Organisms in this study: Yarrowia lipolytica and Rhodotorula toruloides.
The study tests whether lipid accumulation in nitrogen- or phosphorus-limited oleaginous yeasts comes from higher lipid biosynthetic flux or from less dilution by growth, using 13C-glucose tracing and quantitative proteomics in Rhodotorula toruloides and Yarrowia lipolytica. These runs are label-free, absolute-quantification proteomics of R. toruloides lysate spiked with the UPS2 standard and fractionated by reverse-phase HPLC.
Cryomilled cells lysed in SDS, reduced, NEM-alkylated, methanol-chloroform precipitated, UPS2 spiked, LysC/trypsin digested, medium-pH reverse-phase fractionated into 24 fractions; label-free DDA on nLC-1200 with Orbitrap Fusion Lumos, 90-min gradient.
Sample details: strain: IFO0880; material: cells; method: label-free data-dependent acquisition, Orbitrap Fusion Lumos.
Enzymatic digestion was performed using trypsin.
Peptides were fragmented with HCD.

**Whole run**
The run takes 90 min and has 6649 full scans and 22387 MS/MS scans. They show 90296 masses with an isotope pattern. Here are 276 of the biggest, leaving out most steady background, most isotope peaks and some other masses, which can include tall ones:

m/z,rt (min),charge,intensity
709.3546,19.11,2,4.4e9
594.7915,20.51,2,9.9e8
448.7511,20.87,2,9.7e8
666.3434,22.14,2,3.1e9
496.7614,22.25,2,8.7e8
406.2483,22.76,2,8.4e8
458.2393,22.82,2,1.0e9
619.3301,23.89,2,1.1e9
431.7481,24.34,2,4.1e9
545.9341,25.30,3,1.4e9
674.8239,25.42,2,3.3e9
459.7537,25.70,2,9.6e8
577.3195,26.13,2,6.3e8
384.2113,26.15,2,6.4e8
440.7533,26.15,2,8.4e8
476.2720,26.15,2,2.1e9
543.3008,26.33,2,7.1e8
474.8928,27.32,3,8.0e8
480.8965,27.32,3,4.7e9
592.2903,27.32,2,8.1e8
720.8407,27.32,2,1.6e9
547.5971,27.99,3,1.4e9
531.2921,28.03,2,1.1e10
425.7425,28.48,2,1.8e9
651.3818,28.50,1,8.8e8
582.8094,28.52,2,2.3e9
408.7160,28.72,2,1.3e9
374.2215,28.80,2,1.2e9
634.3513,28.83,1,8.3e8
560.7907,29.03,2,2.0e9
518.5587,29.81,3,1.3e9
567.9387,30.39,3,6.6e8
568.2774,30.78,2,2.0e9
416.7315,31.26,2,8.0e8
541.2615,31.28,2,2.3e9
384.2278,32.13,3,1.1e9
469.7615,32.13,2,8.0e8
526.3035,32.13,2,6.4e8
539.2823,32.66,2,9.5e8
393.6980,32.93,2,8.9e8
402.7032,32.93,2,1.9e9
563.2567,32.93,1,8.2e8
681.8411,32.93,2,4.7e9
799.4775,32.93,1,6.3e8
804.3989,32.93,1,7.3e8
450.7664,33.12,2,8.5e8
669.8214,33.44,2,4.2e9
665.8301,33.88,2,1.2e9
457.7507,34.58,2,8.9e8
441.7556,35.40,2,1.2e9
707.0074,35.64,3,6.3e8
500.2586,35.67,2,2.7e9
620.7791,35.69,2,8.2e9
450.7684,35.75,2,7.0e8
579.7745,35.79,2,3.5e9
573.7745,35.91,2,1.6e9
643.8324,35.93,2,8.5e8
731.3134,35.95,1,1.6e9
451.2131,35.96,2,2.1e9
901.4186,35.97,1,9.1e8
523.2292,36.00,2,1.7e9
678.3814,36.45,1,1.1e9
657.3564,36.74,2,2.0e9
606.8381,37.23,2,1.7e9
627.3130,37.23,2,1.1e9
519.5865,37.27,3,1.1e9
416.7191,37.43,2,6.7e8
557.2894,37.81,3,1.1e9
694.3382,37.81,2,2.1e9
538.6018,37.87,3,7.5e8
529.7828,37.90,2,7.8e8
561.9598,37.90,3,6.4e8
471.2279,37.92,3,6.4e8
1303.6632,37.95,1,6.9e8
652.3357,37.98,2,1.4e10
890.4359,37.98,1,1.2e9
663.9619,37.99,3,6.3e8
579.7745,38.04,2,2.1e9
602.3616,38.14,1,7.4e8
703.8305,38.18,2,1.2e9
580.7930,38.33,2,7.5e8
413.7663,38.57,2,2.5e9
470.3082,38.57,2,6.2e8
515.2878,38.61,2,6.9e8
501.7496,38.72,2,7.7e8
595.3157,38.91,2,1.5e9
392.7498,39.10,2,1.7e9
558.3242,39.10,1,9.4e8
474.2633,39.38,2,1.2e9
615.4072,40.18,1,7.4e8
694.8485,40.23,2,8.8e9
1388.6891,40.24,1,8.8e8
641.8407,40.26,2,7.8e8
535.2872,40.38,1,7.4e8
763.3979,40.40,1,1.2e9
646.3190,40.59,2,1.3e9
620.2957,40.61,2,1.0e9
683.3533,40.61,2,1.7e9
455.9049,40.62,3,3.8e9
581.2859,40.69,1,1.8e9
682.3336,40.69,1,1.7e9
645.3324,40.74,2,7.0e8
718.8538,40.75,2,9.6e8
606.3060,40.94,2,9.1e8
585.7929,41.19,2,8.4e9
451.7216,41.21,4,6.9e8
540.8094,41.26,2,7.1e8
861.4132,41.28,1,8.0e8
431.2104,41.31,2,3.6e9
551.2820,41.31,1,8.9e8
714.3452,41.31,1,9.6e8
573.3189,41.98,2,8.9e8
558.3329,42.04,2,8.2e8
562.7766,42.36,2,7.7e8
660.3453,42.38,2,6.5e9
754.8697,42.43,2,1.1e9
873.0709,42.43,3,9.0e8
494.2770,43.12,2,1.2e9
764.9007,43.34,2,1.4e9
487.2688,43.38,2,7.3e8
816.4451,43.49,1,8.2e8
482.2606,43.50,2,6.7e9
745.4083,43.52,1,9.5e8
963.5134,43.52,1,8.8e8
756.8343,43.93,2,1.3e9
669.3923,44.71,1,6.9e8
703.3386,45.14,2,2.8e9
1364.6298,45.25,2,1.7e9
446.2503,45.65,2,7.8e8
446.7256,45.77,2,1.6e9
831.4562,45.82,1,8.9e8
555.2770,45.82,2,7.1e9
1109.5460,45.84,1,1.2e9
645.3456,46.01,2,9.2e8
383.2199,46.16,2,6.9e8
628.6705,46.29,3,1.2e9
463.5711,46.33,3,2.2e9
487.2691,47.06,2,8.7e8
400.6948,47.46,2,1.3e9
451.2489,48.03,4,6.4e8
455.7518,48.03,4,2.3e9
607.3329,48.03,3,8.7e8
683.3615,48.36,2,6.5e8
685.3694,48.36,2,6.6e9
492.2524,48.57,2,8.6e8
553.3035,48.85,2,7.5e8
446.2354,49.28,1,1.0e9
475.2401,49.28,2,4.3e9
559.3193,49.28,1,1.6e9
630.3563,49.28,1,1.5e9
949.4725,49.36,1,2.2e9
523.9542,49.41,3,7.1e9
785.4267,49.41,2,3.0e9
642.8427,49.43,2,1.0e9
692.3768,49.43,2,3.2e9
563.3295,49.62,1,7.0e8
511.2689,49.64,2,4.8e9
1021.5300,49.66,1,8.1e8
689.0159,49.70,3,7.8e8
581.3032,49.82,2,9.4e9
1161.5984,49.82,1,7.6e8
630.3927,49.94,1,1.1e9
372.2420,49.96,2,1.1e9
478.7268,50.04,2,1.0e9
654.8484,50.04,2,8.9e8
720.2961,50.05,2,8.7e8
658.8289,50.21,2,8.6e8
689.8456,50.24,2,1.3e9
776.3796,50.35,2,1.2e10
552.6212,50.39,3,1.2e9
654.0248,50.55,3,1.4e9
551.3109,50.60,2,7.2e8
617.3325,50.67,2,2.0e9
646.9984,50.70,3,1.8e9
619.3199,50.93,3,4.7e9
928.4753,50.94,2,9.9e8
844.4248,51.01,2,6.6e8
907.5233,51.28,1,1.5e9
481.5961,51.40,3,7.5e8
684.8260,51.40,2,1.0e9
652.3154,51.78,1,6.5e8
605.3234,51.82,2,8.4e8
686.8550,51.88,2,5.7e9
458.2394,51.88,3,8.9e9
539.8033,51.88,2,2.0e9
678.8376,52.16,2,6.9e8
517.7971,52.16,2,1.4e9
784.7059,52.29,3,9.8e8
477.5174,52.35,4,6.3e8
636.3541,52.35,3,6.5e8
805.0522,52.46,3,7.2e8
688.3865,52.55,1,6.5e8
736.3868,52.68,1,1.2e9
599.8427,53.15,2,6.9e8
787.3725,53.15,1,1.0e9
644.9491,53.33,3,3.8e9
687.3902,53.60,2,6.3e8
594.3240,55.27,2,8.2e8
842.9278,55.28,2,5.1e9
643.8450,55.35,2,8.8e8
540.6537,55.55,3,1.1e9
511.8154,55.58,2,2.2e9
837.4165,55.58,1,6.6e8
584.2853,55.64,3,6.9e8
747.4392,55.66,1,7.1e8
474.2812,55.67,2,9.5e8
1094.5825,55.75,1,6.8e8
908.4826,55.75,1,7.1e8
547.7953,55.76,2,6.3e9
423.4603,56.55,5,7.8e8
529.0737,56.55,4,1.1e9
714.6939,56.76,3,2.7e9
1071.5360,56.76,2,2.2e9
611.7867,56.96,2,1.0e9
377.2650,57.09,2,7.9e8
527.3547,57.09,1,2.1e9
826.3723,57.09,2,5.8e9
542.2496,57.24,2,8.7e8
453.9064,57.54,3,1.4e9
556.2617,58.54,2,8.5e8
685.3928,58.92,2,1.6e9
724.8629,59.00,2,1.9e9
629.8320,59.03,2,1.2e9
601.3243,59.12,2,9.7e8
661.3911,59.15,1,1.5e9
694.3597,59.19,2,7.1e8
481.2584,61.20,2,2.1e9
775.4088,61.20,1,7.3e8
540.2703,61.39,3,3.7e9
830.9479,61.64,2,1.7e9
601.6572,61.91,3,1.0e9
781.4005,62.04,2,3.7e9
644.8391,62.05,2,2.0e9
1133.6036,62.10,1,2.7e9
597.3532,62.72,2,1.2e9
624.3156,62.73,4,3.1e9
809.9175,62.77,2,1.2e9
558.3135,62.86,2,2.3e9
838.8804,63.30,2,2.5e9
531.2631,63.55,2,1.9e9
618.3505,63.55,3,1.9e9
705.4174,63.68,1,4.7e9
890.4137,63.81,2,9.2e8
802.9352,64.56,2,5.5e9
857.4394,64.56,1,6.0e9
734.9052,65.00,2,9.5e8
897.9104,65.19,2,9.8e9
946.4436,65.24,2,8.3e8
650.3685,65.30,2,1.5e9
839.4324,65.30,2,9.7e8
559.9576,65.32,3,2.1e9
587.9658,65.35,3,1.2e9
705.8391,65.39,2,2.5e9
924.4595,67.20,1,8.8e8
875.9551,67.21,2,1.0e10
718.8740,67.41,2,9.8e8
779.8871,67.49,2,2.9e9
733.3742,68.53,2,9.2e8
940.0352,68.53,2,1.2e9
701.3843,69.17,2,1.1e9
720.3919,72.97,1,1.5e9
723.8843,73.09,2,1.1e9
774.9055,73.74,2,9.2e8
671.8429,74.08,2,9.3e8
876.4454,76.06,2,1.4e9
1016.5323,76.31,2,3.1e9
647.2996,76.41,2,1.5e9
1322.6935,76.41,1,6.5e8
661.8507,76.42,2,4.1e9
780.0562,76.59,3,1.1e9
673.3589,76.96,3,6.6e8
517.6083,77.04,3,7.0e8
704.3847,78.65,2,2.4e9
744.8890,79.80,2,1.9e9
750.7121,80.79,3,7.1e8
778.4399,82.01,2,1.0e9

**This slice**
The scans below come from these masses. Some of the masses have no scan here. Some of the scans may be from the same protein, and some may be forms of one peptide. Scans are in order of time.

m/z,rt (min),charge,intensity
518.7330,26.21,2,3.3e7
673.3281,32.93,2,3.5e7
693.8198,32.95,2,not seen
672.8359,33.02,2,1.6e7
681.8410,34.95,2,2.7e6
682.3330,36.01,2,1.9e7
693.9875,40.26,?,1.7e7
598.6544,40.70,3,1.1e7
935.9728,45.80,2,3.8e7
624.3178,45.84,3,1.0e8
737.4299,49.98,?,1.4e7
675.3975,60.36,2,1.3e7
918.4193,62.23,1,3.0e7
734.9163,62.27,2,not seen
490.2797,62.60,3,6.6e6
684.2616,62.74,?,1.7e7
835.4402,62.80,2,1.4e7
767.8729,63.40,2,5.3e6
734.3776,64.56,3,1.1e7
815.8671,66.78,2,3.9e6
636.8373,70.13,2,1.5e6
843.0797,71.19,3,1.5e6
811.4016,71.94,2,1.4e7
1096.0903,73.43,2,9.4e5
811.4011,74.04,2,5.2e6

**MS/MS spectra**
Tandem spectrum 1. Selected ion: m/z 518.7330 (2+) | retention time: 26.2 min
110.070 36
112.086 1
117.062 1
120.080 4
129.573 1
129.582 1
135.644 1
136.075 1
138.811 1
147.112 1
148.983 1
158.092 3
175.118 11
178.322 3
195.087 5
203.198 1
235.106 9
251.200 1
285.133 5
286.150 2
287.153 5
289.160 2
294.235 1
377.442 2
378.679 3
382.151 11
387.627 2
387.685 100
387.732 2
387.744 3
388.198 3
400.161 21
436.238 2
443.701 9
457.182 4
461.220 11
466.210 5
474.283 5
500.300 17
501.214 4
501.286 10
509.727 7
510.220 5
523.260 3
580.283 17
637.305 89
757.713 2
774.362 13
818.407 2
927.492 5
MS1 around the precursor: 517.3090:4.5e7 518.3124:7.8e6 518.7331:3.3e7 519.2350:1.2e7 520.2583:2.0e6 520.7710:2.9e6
Potential peptides:
- DFHGGSFGGR: 0.99
Interpreted peaks: 387.69 is y8++, 637.31 is y7+, 110.07 is immonium H, 400.16 is b3+, 580.28 is y6+, 774.36 is y8+, 461.22 is y9++, 175.12 is y1+, 382.15 is b3-H2O+, 235.11 is a2+, 509.73 is precursor-H2O++, 510.22 is precursor-NH3++, 195.09 is internal-HG, 285.13 is internal-FH, 457.18 is b4+, 120.08 is immonium F, 523.26 is y5+, 378.68 is y8-H2O++, 158.09 is y1-NH3+, 289.16 is y3+, 112.09 is immonium R-NH3

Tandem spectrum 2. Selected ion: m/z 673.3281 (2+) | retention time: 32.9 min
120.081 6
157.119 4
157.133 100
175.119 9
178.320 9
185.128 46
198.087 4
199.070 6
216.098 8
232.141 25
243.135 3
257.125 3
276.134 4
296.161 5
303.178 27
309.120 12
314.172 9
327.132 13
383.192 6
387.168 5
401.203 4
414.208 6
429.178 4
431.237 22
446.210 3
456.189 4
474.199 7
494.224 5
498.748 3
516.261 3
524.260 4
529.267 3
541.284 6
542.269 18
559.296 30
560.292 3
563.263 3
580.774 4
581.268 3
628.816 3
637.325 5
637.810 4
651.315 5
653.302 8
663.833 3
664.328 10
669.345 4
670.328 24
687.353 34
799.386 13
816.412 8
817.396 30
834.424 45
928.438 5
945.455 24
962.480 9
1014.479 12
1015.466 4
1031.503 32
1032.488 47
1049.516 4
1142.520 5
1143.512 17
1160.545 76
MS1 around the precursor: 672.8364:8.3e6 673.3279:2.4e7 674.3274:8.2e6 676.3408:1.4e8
Potential peptides:
- ALESQ(-nh3)FQQQAGR: 0.75
Interpreted peaks: 157.13 is a2+, 1032.49 is y9+, 185.13 is b2+, 834.42 is y7+, 687.35 is y6+, 559.30 is y5+, 817.40 is y7-NH3+, 303.18 is y3+, 232.14 is y2+, 670.33 is y6-NH3+, 945.46 is y8+, 431.24 is y4+, 542.27 is y5-NH3+, 1143.51 is y10-H2O+, 1014.48 is y9-H2O+, 664.33 is precursor-H2O++, 314.17 is b3+, 175.12 is y1+, 474.20 is internal-SQ(-nh3)FQ, 383.19 is b4-H2O+, 120.08 is immonium F, 414.21 is y4-NH3+, 199.07 is internal-SQ(-nh3), 296.16 is b3-H2O+, 494.22 is b5-H2O+, 387.17 is internal-Q(-nh3)FQ, 1015.47 is y9-NH3+, 276.13 is internal-FQ, 401.20 is b4+, 637.81 is y11++, 257.13 is internal-QQ, 243.14 is internal-LE, 581.27 is y10++

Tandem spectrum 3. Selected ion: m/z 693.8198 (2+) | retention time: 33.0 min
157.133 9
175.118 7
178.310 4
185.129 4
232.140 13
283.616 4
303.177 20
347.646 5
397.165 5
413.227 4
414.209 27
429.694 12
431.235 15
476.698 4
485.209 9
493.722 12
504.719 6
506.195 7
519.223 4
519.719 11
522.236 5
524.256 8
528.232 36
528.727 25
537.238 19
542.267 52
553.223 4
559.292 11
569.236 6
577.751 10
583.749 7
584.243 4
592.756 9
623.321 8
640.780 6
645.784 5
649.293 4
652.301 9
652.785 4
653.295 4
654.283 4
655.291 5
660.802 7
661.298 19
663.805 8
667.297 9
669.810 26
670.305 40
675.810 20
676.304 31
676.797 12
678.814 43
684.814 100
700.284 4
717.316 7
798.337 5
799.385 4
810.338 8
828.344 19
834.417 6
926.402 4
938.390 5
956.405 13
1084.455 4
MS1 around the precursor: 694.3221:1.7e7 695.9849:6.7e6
Potential peptides: unassigned

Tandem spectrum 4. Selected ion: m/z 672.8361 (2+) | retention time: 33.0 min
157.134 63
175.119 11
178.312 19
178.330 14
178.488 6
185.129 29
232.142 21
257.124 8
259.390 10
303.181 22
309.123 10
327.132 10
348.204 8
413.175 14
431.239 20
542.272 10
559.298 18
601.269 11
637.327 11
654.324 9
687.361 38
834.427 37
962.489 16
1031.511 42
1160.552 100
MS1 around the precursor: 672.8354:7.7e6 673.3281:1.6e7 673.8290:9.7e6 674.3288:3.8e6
Potential peptides:
- ALES(-h2o)QFQQQAGR: 0.90
Interpreted peaks: 1160.55 is y10+, 157.13 is a2+, 1031.51 is y9+, 687.36 is y6+, 834.43 is y7+, 185.13 is b2+, 303.18 is y3+, 232.14 is y2+, 431.24 is y4+, 559.30 is y5+, 962.49 is y8+, 637.33 is y11++, 175.12 is y1+, 309.12 is internal-ES(-h2o)Q-H2O, 327.13 is internal-ES(-h2o)Q, 542.27 is y5-NH3+

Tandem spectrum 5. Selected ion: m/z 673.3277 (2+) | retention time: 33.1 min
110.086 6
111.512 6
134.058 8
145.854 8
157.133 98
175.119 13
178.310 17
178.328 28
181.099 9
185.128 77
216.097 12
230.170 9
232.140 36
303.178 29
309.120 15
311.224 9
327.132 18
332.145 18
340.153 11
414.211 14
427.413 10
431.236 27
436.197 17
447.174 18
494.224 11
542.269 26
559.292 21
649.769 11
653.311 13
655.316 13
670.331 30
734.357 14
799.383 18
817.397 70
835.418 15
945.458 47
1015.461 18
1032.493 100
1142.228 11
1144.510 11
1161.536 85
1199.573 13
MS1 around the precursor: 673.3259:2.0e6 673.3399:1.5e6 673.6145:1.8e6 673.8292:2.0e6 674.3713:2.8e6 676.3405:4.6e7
Relative to scan 4, the neutral mass is about 0.98 Da heavier. The peaks in common include scan 4's b2+, y1+, y2+, y3+, y4+ and y5+. Shifted by that mass: scan 4's y9+ to 1032.49, y10+ to 1161.54.
Potential peptides:
- ALESQFQ(-nh3)QQAGR: 0.60
- ALESQFQQ(-nh3)QAGR: 0.10
The peaks do not settle the modification site.
Interpreted peaks, taking the likeliest candidate: 1032.49 is y9+, 157.13 is a2+, 1161.54 is y10+, 185.13 is b2+, 817.40 is y7+, 945.46 is y8+, 232.14 is y2+, 670.33 is y6+, 303.18 is y3+, 431.24 is y4+, 542.27 is y5-NH3+, 559.29 is y5+, 1015.46 is y9-NH3+, 414.21 is y4-NH3+, 653.31 is y6-NH3+, 175.12 is y1+, 216.10 is internal-SQ, 1144.51 is y10-NH3+

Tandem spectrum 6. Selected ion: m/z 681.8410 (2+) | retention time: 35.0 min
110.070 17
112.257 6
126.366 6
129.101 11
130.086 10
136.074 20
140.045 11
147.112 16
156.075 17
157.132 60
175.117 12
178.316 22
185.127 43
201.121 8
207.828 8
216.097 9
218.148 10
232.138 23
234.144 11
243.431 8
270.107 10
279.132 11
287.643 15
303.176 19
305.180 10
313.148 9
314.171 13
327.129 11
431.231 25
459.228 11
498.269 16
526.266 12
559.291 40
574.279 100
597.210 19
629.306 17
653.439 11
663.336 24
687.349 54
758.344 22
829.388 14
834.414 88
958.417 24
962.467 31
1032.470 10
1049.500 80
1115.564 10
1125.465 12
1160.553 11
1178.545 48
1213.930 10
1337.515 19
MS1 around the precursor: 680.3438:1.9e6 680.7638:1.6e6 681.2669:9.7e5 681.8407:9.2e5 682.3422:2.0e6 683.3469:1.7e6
Against scan 4, the neutral mass is about 18.01 Da heavier. The peaks in common include that scan's y1+, y2+, y3+, y4+, y5+, y6+, y7+ and y8+. Shifted by that mass: scan 4's y9+ to 1049.50, y10+ to 1178.55.
Potential peptides:
- ALESQFQQQAGR: 0.99
Interpreted peaks: 834.41 is y7+, 1049.50 is y9+, 157.13 is a2+, 687.35 is y6+, 1178.55 is y10+, 185.13 is b2+, 559.29 is y5+, 962.47 is y8+, 431.23 is y4+, 232.14 is y2+, 303.18 is y3+, 314.17 is b3+, 175.12 is y1+, 1160.55 is y10-H2O+, 1032.47 is y9-NH3+, 216.10 is internal-SQ

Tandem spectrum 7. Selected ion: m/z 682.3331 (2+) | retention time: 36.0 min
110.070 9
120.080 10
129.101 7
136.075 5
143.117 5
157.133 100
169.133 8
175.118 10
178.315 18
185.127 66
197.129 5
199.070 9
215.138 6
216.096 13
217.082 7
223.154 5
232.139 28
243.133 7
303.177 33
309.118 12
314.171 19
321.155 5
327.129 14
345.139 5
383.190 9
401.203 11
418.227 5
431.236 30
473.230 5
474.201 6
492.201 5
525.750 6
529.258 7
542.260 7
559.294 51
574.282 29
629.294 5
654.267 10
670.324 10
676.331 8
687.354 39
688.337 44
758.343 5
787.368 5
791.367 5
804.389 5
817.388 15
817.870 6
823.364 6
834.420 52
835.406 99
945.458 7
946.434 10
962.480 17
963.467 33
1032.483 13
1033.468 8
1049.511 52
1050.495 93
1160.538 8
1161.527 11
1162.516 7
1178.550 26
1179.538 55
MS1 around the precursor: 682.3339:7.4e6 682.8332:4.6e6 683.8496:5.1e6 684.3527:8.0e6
Against scan 6, this peptide measures about 0.98 Da heavier. Recurring here: that scan's b2+, b3+, y1+, y2+, y3+, y4+ and y5+. Moved by the same mass: that scan's y6+ to 688.34, y7+ to 835.41, y8+ to 963.47, y9+ to 1050.50, y10+ to 1179.54.
Potential peptides:
- ALESQFQ(deam)QQAGR: 0.95
Interpreted peaks: 157.13 is a2+, 835.41 is y7+, 1050.50 is y9+, 185.13 is b2+, 1179.54 is y10+, 559.29 is y5+, 688.34 is y6+, 963.47 is y8+, 303.18 is y3+, 431.24 is y4+, 232.14 is y2+, 314.17 is b3+, 327.13 is internal-ESQ-H2O, 1032.48 is y9-H2O+, 216.10 is internal-SQ, 1161.53 is y10-H2O+, 401.20 is b4+, 946.43 is y8-NH3+, 120.08 is immonium F, 175.12 is y1+, 199.07 is internal-ES-H2O, 383.19 is b4-H2O+, 676.33 is b6+, 1033.47 is y9-NH3+, 529.26 is b5+, 243.13 is internal-LE, 217.08 is internal-ES, 1162.52 is y10-NH3+, 215.14 is internal-LE-CO, 525.75 is y9++, 787.37 is b7-H2O+, 345.14 is internal-ESQ

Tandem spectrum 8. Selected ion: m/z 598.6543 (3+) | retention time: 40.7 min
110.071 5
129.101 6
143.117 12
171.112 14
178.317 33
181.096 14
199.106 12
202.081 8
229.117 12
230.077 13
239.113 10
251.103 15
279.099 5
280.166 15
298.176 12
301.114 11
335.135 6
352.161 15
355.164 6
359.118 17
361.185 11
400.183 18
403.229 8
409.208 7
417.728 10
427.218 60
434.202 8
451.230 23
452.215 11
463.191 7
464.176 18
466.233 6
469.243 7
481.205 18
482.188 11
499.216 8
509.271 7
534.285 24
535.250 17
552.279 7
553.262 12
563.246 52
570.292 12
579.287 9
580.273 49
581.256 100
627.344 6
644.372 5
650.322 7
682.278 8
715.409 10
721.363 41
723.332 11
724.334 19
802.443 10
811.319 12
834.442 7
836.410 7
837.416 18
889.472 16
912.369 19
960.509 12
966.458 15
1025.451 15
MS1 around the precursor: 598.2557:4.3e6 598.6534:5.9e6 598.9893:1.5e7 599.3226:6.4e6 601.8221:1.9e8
Potential peptides:
- THPAATAAIASSAQLAANK: 0.99
Interpreted peaks: 721.36 is b8+, 889.47 is y9+, 960.51 is y10+, 361.19 is b8++, 802.44 is y8+, 417.73 is b9++, 239.11 is b2+, 715.41 is y7+, 579.29 is b6+, 403.23 is y4+, 650.32 is b7+, 834.44 is b9+, 627.34 is y6-NH3+, 129.10 is y1-H2O+, 110.07 is immonium H, 644.37 is y6+
Likely also present: NDELSTSWDK (2+), giving 230.08 is b2+, 359.12 is b3+, 535.25 is y4+, 723.33 is y6+, 836.41 is y7+

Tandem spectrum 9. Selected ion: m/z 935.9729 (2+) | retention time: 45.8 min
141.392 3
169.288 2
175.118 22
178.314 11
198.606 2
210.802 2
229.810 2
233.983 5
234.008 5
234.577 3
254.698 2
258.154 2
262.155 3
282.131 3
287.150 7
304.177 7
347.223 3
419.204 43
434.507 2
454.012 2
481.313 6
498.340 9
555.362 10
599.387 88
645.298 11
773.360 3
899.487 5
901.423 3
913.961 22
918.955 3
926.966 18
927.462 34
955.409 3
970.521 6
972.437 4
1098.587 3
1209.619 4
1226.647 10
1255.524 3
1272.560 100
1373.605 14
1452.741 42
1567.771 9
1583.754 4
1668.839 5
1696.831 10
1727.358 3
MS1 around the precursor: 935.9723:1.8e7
Potential peptides:
- FRDPEQQAANDTPLIR: 0.99
Interpreted peaks: 1272.56 is b11+, 599.39 is y5+, 419.20 is b3+, 1452.74 is y13+, 927.46 is precursor-NH3++, 175.12 is y1+, 926.97 is precursor-H2O++, 1373.61 is b12+, 645.30 is b5+, 1226.65 is y11+, 1696.83 is b15+, 1567.77 is y14+, 498.34 is y4+, 304.18 is b2+, 287.15 is b2-NH3+, 970.52 is y9+, 481.31 is y4-NH3+, 899.49 is y8+, 1668.84 is a15+, 1583.75 is b14+, 1209.62 is y11-NH3+, 901.42 is b7+, 1255.52 is b11-NH3+, 773.36 is b6+, 1098.59 is y10+

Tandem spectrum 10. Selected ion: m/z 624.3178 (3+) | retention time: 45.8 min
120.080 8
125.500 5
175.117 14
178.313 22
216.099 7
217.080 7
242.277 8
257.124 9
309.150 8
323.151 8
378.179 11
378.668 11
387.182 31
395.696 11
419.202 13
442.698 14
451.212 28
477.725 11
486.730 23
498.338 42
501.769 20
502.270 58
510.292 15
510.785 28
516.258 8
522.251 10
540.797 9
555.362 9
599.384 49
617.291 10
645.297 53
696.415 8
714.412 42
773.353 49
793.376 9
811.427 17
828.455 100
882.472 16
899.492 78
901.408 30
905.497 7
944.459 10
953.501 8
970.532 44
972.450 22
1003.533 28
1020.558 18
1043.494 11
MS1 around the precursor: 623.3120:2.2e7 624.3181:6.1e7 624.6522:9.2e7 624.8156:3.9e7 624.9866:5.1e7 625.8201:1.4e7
The same neutral mass as scan 9, in a different charge state and at about the same time. Shared peaks include that scan's b5+, b6+, b7+, y1+, y4+, y5+, y8+ and y9+.
Potential peptides:
- FRDPEQQAANDTPLIR: 0.99
Interpreted peaks: 828.46 is y7+, 899.49 is y8+, 645.30 is b5+, 599.38 is y5+, 773.35 is b6+, 970.53 is y9+, 498.34 is y4+, 714.41 is y6+, 387.18 is b6++, 901.41 is b7+, 451.21 is b7++, 486.73 is b8++, 972.45 is b8+, 811.43 is y7-NH3+, 882.47 is y8-NH3+, 175.12 is y1+, 442.70 is b7-NH3++, 419.20 is b3+, 378.18 is b6-H2O++, 1043.49 is b9+, 378.67 is b6-NH3++, 477.73 is b8-H2O++, 944.46 is a8+, 522.25 is b9++, 540.80 is y10-H2O++, 257.12 is internal-QQ, 120.08 is immonium F, 953.50 is y9-NH3+, 323.15 is b5++, 516.26 is b4+, 217.08 is internal-DT

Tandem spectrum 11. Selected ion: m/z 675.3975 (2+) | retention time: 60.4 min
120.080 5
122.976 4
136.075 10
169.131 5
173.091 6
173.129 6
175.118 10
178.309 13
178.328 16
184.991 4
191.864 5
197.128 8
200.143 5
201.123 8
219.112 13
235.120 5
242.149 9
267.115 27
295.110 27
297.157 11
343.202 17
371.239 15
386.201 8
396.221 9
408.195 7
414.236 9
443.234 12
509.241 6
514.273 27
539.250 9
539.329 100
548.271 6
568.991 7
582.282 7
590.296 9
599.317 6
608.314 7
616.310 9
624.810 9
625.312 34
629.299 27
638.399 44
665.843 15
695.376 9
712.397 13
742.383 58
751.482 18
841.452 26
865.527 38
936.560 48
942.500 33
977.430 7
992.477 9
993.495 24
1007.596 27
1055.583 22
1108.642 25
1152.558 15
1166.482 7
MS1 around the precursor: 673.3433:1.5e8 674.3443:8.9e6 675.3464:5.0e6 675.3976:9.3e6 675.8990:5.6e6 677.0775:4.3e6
Potential peptides:
- AAVTAANLVPVAPR: 0.99
Interpreted peaks: 539.33 is y5+, 936.56 is y9+, 638.40 is y6+, 865.53 is y8+, 1007.60 is b11+, 1108.64 is y11+, 751.48 is y7+, 343.20 is b4+, 712.40 is b8+, 175.12 is y1+, 396.22 is b5-H2O+, 242.15 is b3+, 414.24 is b5+, 695.38 is b8-NH3+, 582.28 is b7-NH3+, 599.32 is b7+

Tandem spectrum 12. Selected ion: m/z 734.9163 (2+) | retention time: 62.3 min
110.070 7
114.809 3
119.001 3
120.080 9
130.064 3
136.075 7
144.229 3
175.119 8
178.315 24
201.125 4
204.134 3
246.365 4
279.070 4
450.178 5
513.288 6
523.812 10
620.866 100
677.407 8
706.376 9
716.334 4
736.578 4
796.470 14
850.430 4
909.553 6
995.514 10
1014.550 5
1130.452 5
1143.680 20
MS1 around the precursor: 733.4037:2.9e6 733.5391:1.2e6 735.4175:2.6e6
Potential peptides:
- DLPPHLAIVPSGPR: 0.99
Interpreted peaks: 620.87 is y12++, 1143.68 is y11+, 796.47 is y8+, 523.81 is y10++, 677.41 is y13++, 175.12 is y1+, 110.07 is immonium H, 909.55 is y9+, 513.29 is y5+, 201.13 is a2+

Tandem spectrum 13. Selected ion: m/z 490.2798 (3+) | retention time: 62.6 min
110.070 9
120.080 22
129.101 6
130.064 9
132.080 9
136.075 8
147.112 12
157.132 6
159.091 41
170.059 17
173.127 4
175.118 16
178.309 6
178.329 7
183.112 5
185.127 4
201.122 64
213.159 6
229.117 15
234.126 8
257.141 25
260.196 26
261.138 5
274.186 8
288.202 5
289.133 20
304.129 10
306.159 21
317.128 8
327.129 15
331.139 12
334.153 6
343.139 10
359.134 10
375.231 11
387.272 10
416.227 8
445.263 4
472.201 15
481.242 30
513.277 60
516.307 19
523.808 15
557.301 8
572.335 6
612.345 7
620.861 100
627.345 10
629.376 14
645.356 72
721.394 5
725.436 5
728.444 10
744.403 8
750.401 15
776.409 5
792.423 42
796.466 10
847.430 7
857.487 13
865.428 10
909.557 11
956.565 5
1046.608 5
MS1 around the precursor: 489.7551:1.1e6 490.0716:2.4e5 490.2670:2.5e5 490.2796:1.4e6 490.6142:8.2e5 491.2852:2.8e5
Same neutral mass as scan 12, at another charge and at about the same time. Shared peaks include scan 12's y1+, y5+, y8+, y9+, y10++ and y12++.
Potential peptides:
- DLPPHLAIVPSGPR: 0.99
Interpreted peaks: 620.86 is y12++, 201.12 is a2+, 513.28 is y5+, 257.14 is y5++, 175.12 is y1+, 229.12 is b2+, 523.81 is y10++, 629.38 is internal-PPHLAI, 857.49 is b8+, 909.56 is y9+, 796.47 is y8+, 110.07 is immonium H, 416.23 is y4+, 744.40 is b7+, 612.35 is y6+, 572.34 is y11++, 1046.61 is y10+, 725.44 is y7+

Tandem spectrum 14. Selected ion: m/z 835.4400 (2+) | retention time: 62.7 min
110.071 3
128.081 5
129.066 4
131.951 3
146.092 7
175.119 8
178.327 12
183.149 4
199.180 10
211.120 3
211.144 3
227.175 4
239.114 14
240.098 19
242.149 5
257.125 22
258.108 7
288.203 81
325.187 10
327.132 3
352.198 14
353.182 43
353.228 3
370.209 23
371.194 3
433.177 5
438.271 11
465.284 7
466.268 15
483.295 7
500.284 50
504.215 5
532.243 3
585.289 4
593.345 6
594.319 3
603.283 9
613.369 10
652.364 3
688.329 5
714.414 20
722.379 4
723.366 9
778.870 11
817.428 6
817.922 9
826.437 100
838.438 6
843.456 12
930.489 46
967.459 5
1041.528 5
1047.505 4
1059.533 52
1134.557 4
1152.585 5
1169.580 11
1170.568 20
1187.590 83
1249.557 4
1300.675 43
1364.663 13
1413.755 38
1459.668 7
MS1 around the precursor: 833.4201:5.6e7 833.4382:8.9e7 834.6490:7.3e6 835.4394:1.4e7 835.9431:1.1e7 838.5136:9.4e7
Potential peptides:
- QQLIQESETLPDIR: 0.99
Interpreted peaks: 826.44 is precursor-H2O++, 1187.59 is y10+, 288.20 is y2+, 1059.53 is y9+, 500.28 is y4+, 930.49 is y8+, 1300.68 is y11+, 353.18 is b3-NH3+, 1413.76 is y12+, 370.21 is b3+, 257.13 is b2+, 714.41 is y6+, 1170.57 is y10-NH3+, 240.10 is b2-NH3+, 466.27 is b4-NH3+, 352.20 is b3-H2O+, 239.11 is b2-H2O+, 1364.66 is b12-H2O+, 843.46 is y7+, 1169.58 is y10-H2O+, 613.37 is y5+, 199.18 is internal-LI-CO, 723.37 is b6-NH3+, 175.12 is y1+, 465.28 is b4-H2O+, 258.11 is internal-QE, 483.30 is b4+, 593.35 is b5-H2O+, 1152.59 is b10-H2O+, 1041.53 is y9-H2O+, 242.15 is internal-QL, 722.38 is b6-H2O+, 183.15 is internal-LP-CO, 585.29 is y10-H2O++, 227.18 is internal-LI, 371.19 is internal-IQE, 211.14 is internal-LP, 594.32 is b5-NH3+

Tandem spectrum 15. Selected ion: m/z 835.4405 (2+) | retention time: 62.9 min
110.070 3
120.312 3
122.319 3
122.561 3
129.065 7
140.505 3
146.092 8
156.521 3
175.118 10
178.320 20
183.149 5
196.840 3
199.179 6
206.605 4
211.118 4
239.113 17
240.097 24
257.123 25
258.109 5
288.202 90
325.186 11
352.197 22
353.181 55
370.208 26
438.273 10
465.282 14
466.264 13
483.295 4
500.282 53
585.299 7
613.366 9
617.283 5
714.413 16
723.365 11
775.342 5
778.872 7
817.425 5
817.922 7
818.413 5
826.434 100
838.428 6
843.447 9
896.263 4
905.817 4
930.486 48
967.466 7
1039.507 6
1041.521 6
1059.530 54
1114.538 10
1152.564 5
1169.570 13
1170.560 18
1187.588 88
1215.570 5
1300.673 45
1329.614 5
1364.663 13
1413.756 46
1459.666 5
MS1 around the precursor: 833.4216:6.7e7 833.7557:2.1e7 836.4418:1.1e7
The same precursor as scan 14 and at about the same time. Shared peaks include scan 14's y4+, y5+, y6+, y8+, y9+, y10+, y11+ and y12+.
Potential peptides:
- QQLIQESETLPDIR: 0.99
Interpreted peaks: 826.43 is precursor-H2O++, 288.20 is y2+, 1187.59 is y10+, 353.18 is b3-NH3+, 1059.53 is y9+, 500.28 is y4+, 930.49 is y8+, 1413.76 is y12+, 1300.67 is y11+, 370.21 is b3+, 257.12 is b2+, 240.10 is b2-NH3+, 352.20 is b3-H2O+, 1170.56 is y10-NH3+, 239.11 is b2-H2O+, 714.41 is y6+, 465.28 is b4-H2O+, 1364.66 is b12-H2O+, 466.26 is b4-NH3+, 1169.57 is y10-H2O+, 723.37 is b6-NH3+, 175.12 is y1+, 613.37 is y5+, 1041.52 is y9-H2O+, 1039.51 is b9-H2O+, 258.11 is internal-QE, 483.30 is b4+

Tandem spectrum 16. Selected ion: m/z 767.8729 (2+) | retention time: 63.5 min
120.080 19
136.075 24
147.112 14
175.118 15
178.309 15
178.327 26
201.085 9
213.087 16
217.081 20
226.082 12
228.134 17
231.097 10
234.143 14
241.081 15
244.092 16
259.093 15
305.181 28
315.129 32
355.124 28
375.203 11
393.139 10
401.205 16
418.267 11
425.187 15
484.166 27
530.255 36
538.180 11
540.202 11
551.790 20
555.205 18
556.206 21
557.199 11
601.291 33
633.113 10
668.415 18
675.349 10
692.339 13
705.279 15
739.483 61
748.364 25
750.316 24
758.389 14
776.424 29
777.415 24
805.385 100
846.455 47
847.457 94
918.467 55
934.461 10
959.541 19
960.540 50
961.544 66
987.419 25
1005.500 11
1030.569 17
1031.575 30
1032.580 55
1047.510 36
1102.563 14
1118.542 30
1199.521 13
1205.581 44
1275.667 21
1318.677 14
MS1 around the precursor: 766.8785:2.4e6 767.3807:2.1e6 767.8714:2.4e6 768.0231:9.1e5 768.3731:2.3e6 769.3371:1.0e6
Potential peptides:
- SELSAELGFAPEER: 0.99
Interpreted peaks: 805.39 is y7+, 918.47 is y8+, 1205.58 is y11+, 530.26 is y4+, 1047.51 is y9+, 601.29 is y5+, 1118.54 is y10+, 748.36 is y6+, 217.08 is b2+, 120.08 is immonium F, 401.21 is internal-ELSA, 175.12 is y1+, 1318.68 is y12+, 1102.56 is b11+, 1005.50 is b10+, 934.46 is b9+

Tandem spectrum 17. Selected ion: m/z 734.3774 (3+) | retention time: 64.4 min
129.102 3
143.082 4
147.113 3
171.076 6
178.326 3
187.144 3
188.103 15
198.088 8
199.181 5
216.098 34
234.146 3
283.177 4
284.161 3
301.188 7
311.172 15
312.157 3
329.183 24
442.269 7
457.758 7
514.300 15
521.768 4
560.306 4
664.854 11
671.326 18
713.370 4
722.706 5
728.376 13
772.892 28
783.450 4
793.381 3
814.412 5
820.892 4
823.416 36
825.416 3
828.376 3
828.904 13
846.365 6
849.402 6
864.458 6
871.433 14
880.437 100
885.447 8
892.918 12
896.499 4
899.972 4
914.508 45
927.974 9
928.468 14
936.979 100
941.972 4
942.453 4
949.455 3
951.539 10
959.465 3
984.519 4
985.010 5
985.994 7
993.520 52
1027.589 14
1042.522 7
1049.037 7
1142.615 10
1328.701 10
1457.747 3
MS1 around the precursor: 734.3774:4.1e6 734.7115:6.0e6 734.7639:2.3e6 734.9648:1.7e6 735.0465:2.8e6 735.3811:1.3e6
Potential peptides:
- NTLLNTSEWDIPTRPASASK: 0.99
Interpreted peaks: 936.98 is y17++, 880.44 is y16++, 993.52 is y18++, 914.51 is y9+, 823.42 is y15++, 216.10 is b2+, 772.89 is y14++, 329.18 is b3+, 188.10 is a2+, 311.17 is b3-H2O+, 514.30 is y10++, 871.43 is y16-H2O++, 928.47 is y17-NH3++, 1027.59 is y10+, 728.38 is precursor-H2O+++, 664.85 is y12++, 1328.70 is y12+, 1142.62 is y11+, 927.97 is y17-H2O++, 198.09 is b2-H2O+, 301.19 is a3+, 442.27 is b4+, 457.76 is y9++, 985.01 is y18-NH3++, 814.41 is y15-H2O++, 560.31 is y6+, 984.52 is y18-H2O++, 896.50 is y9-H2O+, 129.10 is y1-H2O+, 1457.75 is y13+, 312.16 is b3-NH3+, 147.11 is y1+, 234.15 is y2+

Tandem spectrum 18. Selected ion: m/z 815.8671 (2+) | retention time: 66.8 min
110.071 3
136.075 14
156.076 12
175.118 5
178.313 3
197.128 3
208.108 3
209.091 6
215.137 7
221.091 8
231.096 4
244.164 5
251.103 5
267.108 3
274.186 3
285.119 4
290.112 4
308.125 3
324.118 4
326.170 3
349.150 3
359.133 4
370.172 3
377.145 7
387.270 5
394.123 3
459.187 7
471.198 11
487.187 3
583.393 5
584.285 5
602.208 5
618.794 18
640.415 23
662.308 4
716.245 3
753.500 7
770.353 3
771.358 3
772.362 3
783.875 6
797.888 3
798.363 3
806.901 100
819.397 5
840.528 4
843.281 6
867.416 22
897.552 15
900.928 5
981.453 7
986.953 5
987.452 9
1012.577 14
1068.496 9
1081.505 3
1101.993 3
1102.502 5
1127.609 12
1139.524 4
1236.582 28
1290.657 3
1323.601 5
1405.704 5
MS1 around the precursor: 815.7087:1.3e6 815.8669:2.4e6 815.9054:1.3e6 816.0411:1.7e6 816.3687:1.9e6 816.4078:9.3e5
Potential peptides: unidentified

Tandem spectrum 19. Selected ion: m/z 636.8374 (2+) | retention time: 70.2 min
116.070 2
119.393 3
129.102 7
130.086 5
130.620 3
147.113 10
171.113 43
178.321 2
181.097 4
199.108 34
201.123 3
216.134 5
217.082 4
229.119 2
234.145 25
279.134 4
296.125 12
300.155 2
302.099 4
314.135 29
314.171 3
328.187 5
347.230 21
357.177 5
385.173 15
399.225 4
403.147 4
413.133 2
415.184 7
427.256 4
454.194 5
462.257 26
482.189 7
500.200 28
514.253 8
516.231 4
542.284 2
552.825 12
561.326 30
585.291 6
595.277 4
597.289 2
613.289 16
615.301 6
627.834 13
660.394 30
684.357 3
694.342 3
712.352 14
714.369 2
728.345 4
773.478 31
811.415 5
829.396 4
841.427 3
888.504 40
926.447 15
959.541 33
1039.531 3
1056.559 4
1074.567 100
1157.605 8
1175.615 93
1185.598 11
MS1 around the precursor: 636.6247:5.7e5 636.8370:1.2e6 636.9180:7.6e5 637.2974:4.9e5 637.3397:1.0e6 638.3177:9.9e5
Potential peptides:
- PTDADLVVDLSK: 0.99
Interpreted peaks: 1074.57 is y10+, 1175.62 is y11+, 171.11 is a2+, 888.50 is y8+, 199.11 is b2+, 959.54 is y9+, 773.48 is y7+, 660.39 is y6+, 561.33 is y5+, 314.14 is b3+, 500.20 is b5+, 462.26 is y4+, 234.15 is y2+, 347.23 is y3+, 613.29 is b6+, 926.45 is b9+, 385.17 is b4+, 712.35 is b7+, 627.83 is precursor-H2O++, 296.13 is b3-H2O+, 147.11 is y1+, 1157.61 is y11-H2O+, 129.10 is y1-H2O+, 482.19 is b5-H2O+, 415.18 is internal-DADL, 585.29 is a6+, 328.19 is internal-DLV, 216.13 is y2-H2O+, 811.42 is b8+, 357.18 is a4+, 130.09 is y1-NH3+, 181.10 is b2-H2O+, 403.15 is internal-TDAD, 302.10 is internal-DAD, 595.28 is b6-H2O+, 217.08 is internal-TD, 1056.56 is y10-H2O+, 427.26 is internal-DLVV, 399.23 is internal-ADLV, 684.36 is a7+, 314.17 is internal-VVD, 694.34 is b7-H2O+, 201.12 is internal-LS, 1039.53 is b10+, 229.12 is internal-DL, 300.16 is internal-ADL

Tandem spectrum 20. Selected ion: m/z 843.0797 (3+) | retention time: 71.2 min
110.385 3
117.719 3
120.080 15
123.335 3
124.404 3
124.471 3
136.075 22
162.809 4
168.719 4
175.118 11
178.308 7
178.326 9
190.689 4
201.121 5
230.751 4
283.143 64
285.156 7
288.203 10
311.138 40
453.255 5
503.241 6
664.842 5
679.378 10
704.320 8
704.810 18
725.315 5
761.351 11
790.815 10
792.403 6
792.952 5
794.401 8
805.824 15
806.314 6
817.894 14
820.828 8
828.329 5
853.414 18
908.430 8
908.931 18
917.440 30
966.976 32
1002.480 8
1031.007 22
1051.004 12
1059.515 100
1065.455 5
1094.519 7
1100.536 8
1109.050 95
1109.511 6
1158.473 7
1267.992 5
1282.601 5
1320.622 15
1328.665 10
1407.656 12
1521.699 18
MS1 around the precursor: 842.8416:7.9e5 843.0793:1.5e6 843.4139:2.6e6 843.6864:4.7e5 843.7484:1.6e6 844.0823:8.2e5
Potential peptides:
- FYVGGAVQAINSPEHYDYVELR: 0.99
Interpreted peaks: 1059.52 is y19++, 1109.05 is y20++, 283.14 is a2+, 311.14 is b2+, 966.98 is y16++, 917.44 is y15++, 136.08 is immonium Y, 1031.01 is y18++, 853.41 is y14++, 908.93 is y15-NH3++, 1521.70 is y12+, 120.08 is immonium F, 1320.62 is y10+, 817.89 is y13++, 1051.00 is y19-NH3++, 1407.66 is y11+, 175.12 is y1+, 761.35 is y12++, 679.38 is y5+, 288.20 is y2+, 1100.54 is y20-NH3++, 794.40 is y6+, 908.43 is y15-H2O++, 285.16 is internal-VGGA, 1094.52 is y8+

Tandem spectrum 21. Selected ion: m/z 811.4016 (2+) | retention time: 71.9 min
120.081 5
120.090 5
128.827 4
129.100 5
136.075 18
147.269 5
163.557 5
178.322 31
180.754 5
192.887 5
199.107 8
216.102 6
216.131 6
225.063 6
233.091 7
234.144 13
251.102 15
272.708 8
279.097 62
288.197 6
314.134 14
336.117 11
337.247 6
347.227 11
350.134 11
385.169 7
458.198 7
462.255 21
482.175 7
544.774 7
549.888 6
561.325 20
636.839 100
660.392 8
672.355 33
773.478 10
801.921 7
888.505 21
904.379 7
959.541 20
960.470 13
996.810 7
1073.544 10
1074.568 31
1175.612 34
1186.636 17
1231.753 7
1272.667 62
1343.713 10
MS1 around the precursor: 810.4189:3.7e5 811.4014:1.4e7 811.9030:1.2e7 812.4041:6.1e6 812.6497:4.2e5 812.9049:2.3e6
Compared with scan 19, the neutral mass is about 349.13 Da heavier. Shared peaks include scan 19's y4+, y5+, y6+, y7+, y8+, y9+, y10+ and y11+.
Potential peptides:
- YDAPTDADLVVDLSK: 0.99
Interpreted peaks: 636.84 is y12++, 1272.67 is y12+, 279.10 is b2+, 1175.61 is y11+, 672.36 is y13++, 1074.57 is y10+, 462.26 is y4+, 888.51 is y8+, 561.33 is y5+, 959.54 is y9+, 136.08 is immonium Y, 251.10 is a2+, 314.13 is internal-PTD, 234.14 is y2+, 350.13 is b3+, 347.23 is y3+, 1343.71 is y13+, 773.48 is y7+, 199.11 is internal-PT, 660.39 is y6+, 385.17 is internal-DAPT, 216.13 is y2-H2O+

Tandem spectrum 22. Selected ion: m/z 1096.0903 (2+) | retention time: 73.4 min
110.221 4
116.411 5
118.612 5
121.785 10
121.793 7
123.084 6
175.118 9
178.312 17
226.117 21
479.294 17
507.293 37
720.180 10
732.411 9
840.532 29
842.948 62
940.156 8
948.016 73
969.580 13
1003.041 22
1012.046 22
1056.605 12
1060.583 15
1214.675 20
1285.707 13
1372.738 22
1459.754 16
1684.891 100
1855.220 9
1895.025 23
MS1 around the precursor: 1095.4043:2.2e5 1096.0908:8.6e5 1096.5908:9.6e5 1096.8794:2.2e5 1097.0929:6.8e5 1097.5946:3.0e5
Potential peptides:
- APQPLPQSSASASEPSALALLR: 0.99
Interpreted peaks: 1684.89 is y17+, 948.02 is y19++, 842.95 is y17++, 507.29 is b5+, 840.53 is y8+, 1895.03 is y19+, 1003.04 is y20-H2O++, 1372.74 is y14+, 1012.05 is y20++, 226.12 is internal-PQ, 1214.68 is y12+, 1285.71 is y13+, 969.58 is y9+, 1056.61 is y10+, 175.12 is y1+, 732.41 is b7+

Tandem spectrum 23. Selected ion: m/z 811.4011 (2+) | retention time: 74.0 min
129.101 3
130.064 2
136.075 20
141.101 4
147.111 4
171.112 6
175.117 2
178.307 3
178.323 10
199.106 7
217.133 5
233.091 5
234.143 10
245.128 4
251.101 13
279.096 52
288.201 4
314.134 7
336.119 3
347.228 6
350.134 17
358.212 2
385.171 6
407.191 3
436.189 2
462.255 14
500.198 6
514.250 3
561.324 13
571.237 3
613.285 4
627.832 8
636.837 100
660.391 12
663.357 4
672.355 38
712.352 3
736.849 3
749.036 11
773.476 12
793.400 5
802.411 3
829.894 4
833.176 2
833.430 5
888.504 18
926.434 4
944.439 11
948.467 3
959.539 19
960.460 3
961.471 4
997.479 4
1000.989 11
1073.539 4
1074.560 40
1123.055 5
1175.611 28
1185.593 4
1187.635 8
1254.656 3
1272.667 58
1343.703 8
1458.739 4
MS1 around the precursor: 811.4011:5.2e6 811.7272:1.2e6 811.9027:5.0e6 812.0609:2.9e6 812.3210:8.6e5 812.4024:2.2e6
Same precursor as scan 21, but 2 min later. The peaks in common include that scan's y8+, y9+, y10+, y11+, y12+, y12++, y13+ and y13++.
Potential peptides:
- YDAPTDADLVVDLSK: 0.99
Interpreted peaks: 636.84 is y12++, 1272.67 is y12+, 279.10 is b2+, 1074.56 is y10+, 672.36 is y13++, 1175.61 is y11+, 136.08 is immonium Y, 959.54 is y9+, 888.50 is y8+, 350.13 is b3+, 462.26 is y4+, 561.32 is y5+, 251.10 is a2+, 660.39 is y6+, 773.48 is y7+, 234.14 is y2+, 627.83 is y12-H2O++, 1343.70 is y13+, 314.13 is internal-PTD, 199.11 is internal-PT, 500.20 is internal-PTDAD, 347.23 is y3+, 171.11 is internal-PT-CO, 385.17 is internal-DAPT, 147.11 is y1+, 613.29 is internal-PTDADL, 1458.74 is y14+, 129.10 is y1-H2O+, 1254.66 is y12-H2O+

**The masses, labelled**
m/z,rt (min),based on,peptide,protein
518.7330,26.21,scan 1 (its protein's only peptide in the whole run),DFHGGSFGGR,Proteophosphoglycan 5 (A0A0K3CMB9) (rests on one peptide)
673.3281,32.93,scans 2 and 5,ALESQ(-nh3)FQQQAGR (uncertain),"MET3, if the peptide is right"
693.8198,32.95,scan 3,not assigned,-
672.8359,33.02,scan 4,ALES(-h2o)QFQQQAGR,MET3
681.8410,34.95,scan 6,ALESQFQQQAGR,MET3
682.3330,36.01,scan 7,ALESQFQ(deam)QQAGR,MET3
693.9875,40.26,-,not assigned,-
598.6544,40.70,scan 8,THPAATAAIASSAQLAANK,Large ribosomal subunit protein bL21m (A0A0K3CNU6)
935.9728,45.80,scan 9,FRDPEQQAANDTPLIR,WW domain-containing protein (A0A2T0AE31)
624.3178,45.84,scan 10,FRDPEQQAANDTPLIR,WW domain-containing protein (A0A2T0AE31)
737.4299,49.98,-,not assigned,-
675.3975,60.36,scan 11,AAVTAANLVPVAPR,WW domain-containing protein (A0A2T0AE31)
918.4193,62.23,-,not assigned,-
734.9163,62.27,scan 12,DLPPHLAIVPSGPR,WW domain-containing protein (A0A2T0AE31)
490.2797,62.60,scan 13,DLPPHLAIVPSGPR,WW domain-containing protein (A0A2T0AE31)
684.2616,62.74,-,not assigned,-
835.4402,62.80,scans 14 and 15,QQLIQESETLPDIR,MET3
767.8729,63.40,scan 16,SELSAELGFAPEER,MET3
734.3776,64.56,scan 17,NTLLNTSEWDIPTRPASASK,WW domain-containing protein (A0A2T0AE31)
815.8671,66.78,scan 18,not assigned,-
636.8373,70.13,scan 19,PTDADLVVDLSK,MET3
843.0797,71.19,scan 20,FYVGGAVQAINSPEHYDYVELR,MET3
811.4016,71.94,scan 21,YDAPTDADLVVDLSK,MET3
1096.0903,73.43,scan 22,APQPLPQSSASASEPSALALLR,Large ribosomal subunit protein bL21m (A0A0K3CNU6)
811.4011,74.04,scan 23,YDAPTDADLVVDLSK,MET3

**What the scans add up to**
- Scans 4, 6, 7, 14, 15, 16, 19, 20, 21 and 23: 6 peptides of Sulfate adenylyltransferase (MET3, A0A061AY81). These scans cover residues 22-35, 155-176, 416-427, 439-452 and 542-556 of its 579 residues. Scans 2 and 5 may belong here too.
- Scans 8 and 22: 2 peptides of Large ribosomal subunit protein bL21m (FGENESH: predicted gene_16.161, A0A0K3CNU6). These scans cover residues 98-119 and 179-197 of its 283 residues.
- Scans 9, 10, 11, 12, 13 and 17: 4 peptides of WW domain-containing protein (AAT19DRAFT_13293, A0A2T0AE31). These scans cover residues 134-153, 331-344, 411-424 and 816-831 of its 959 residues.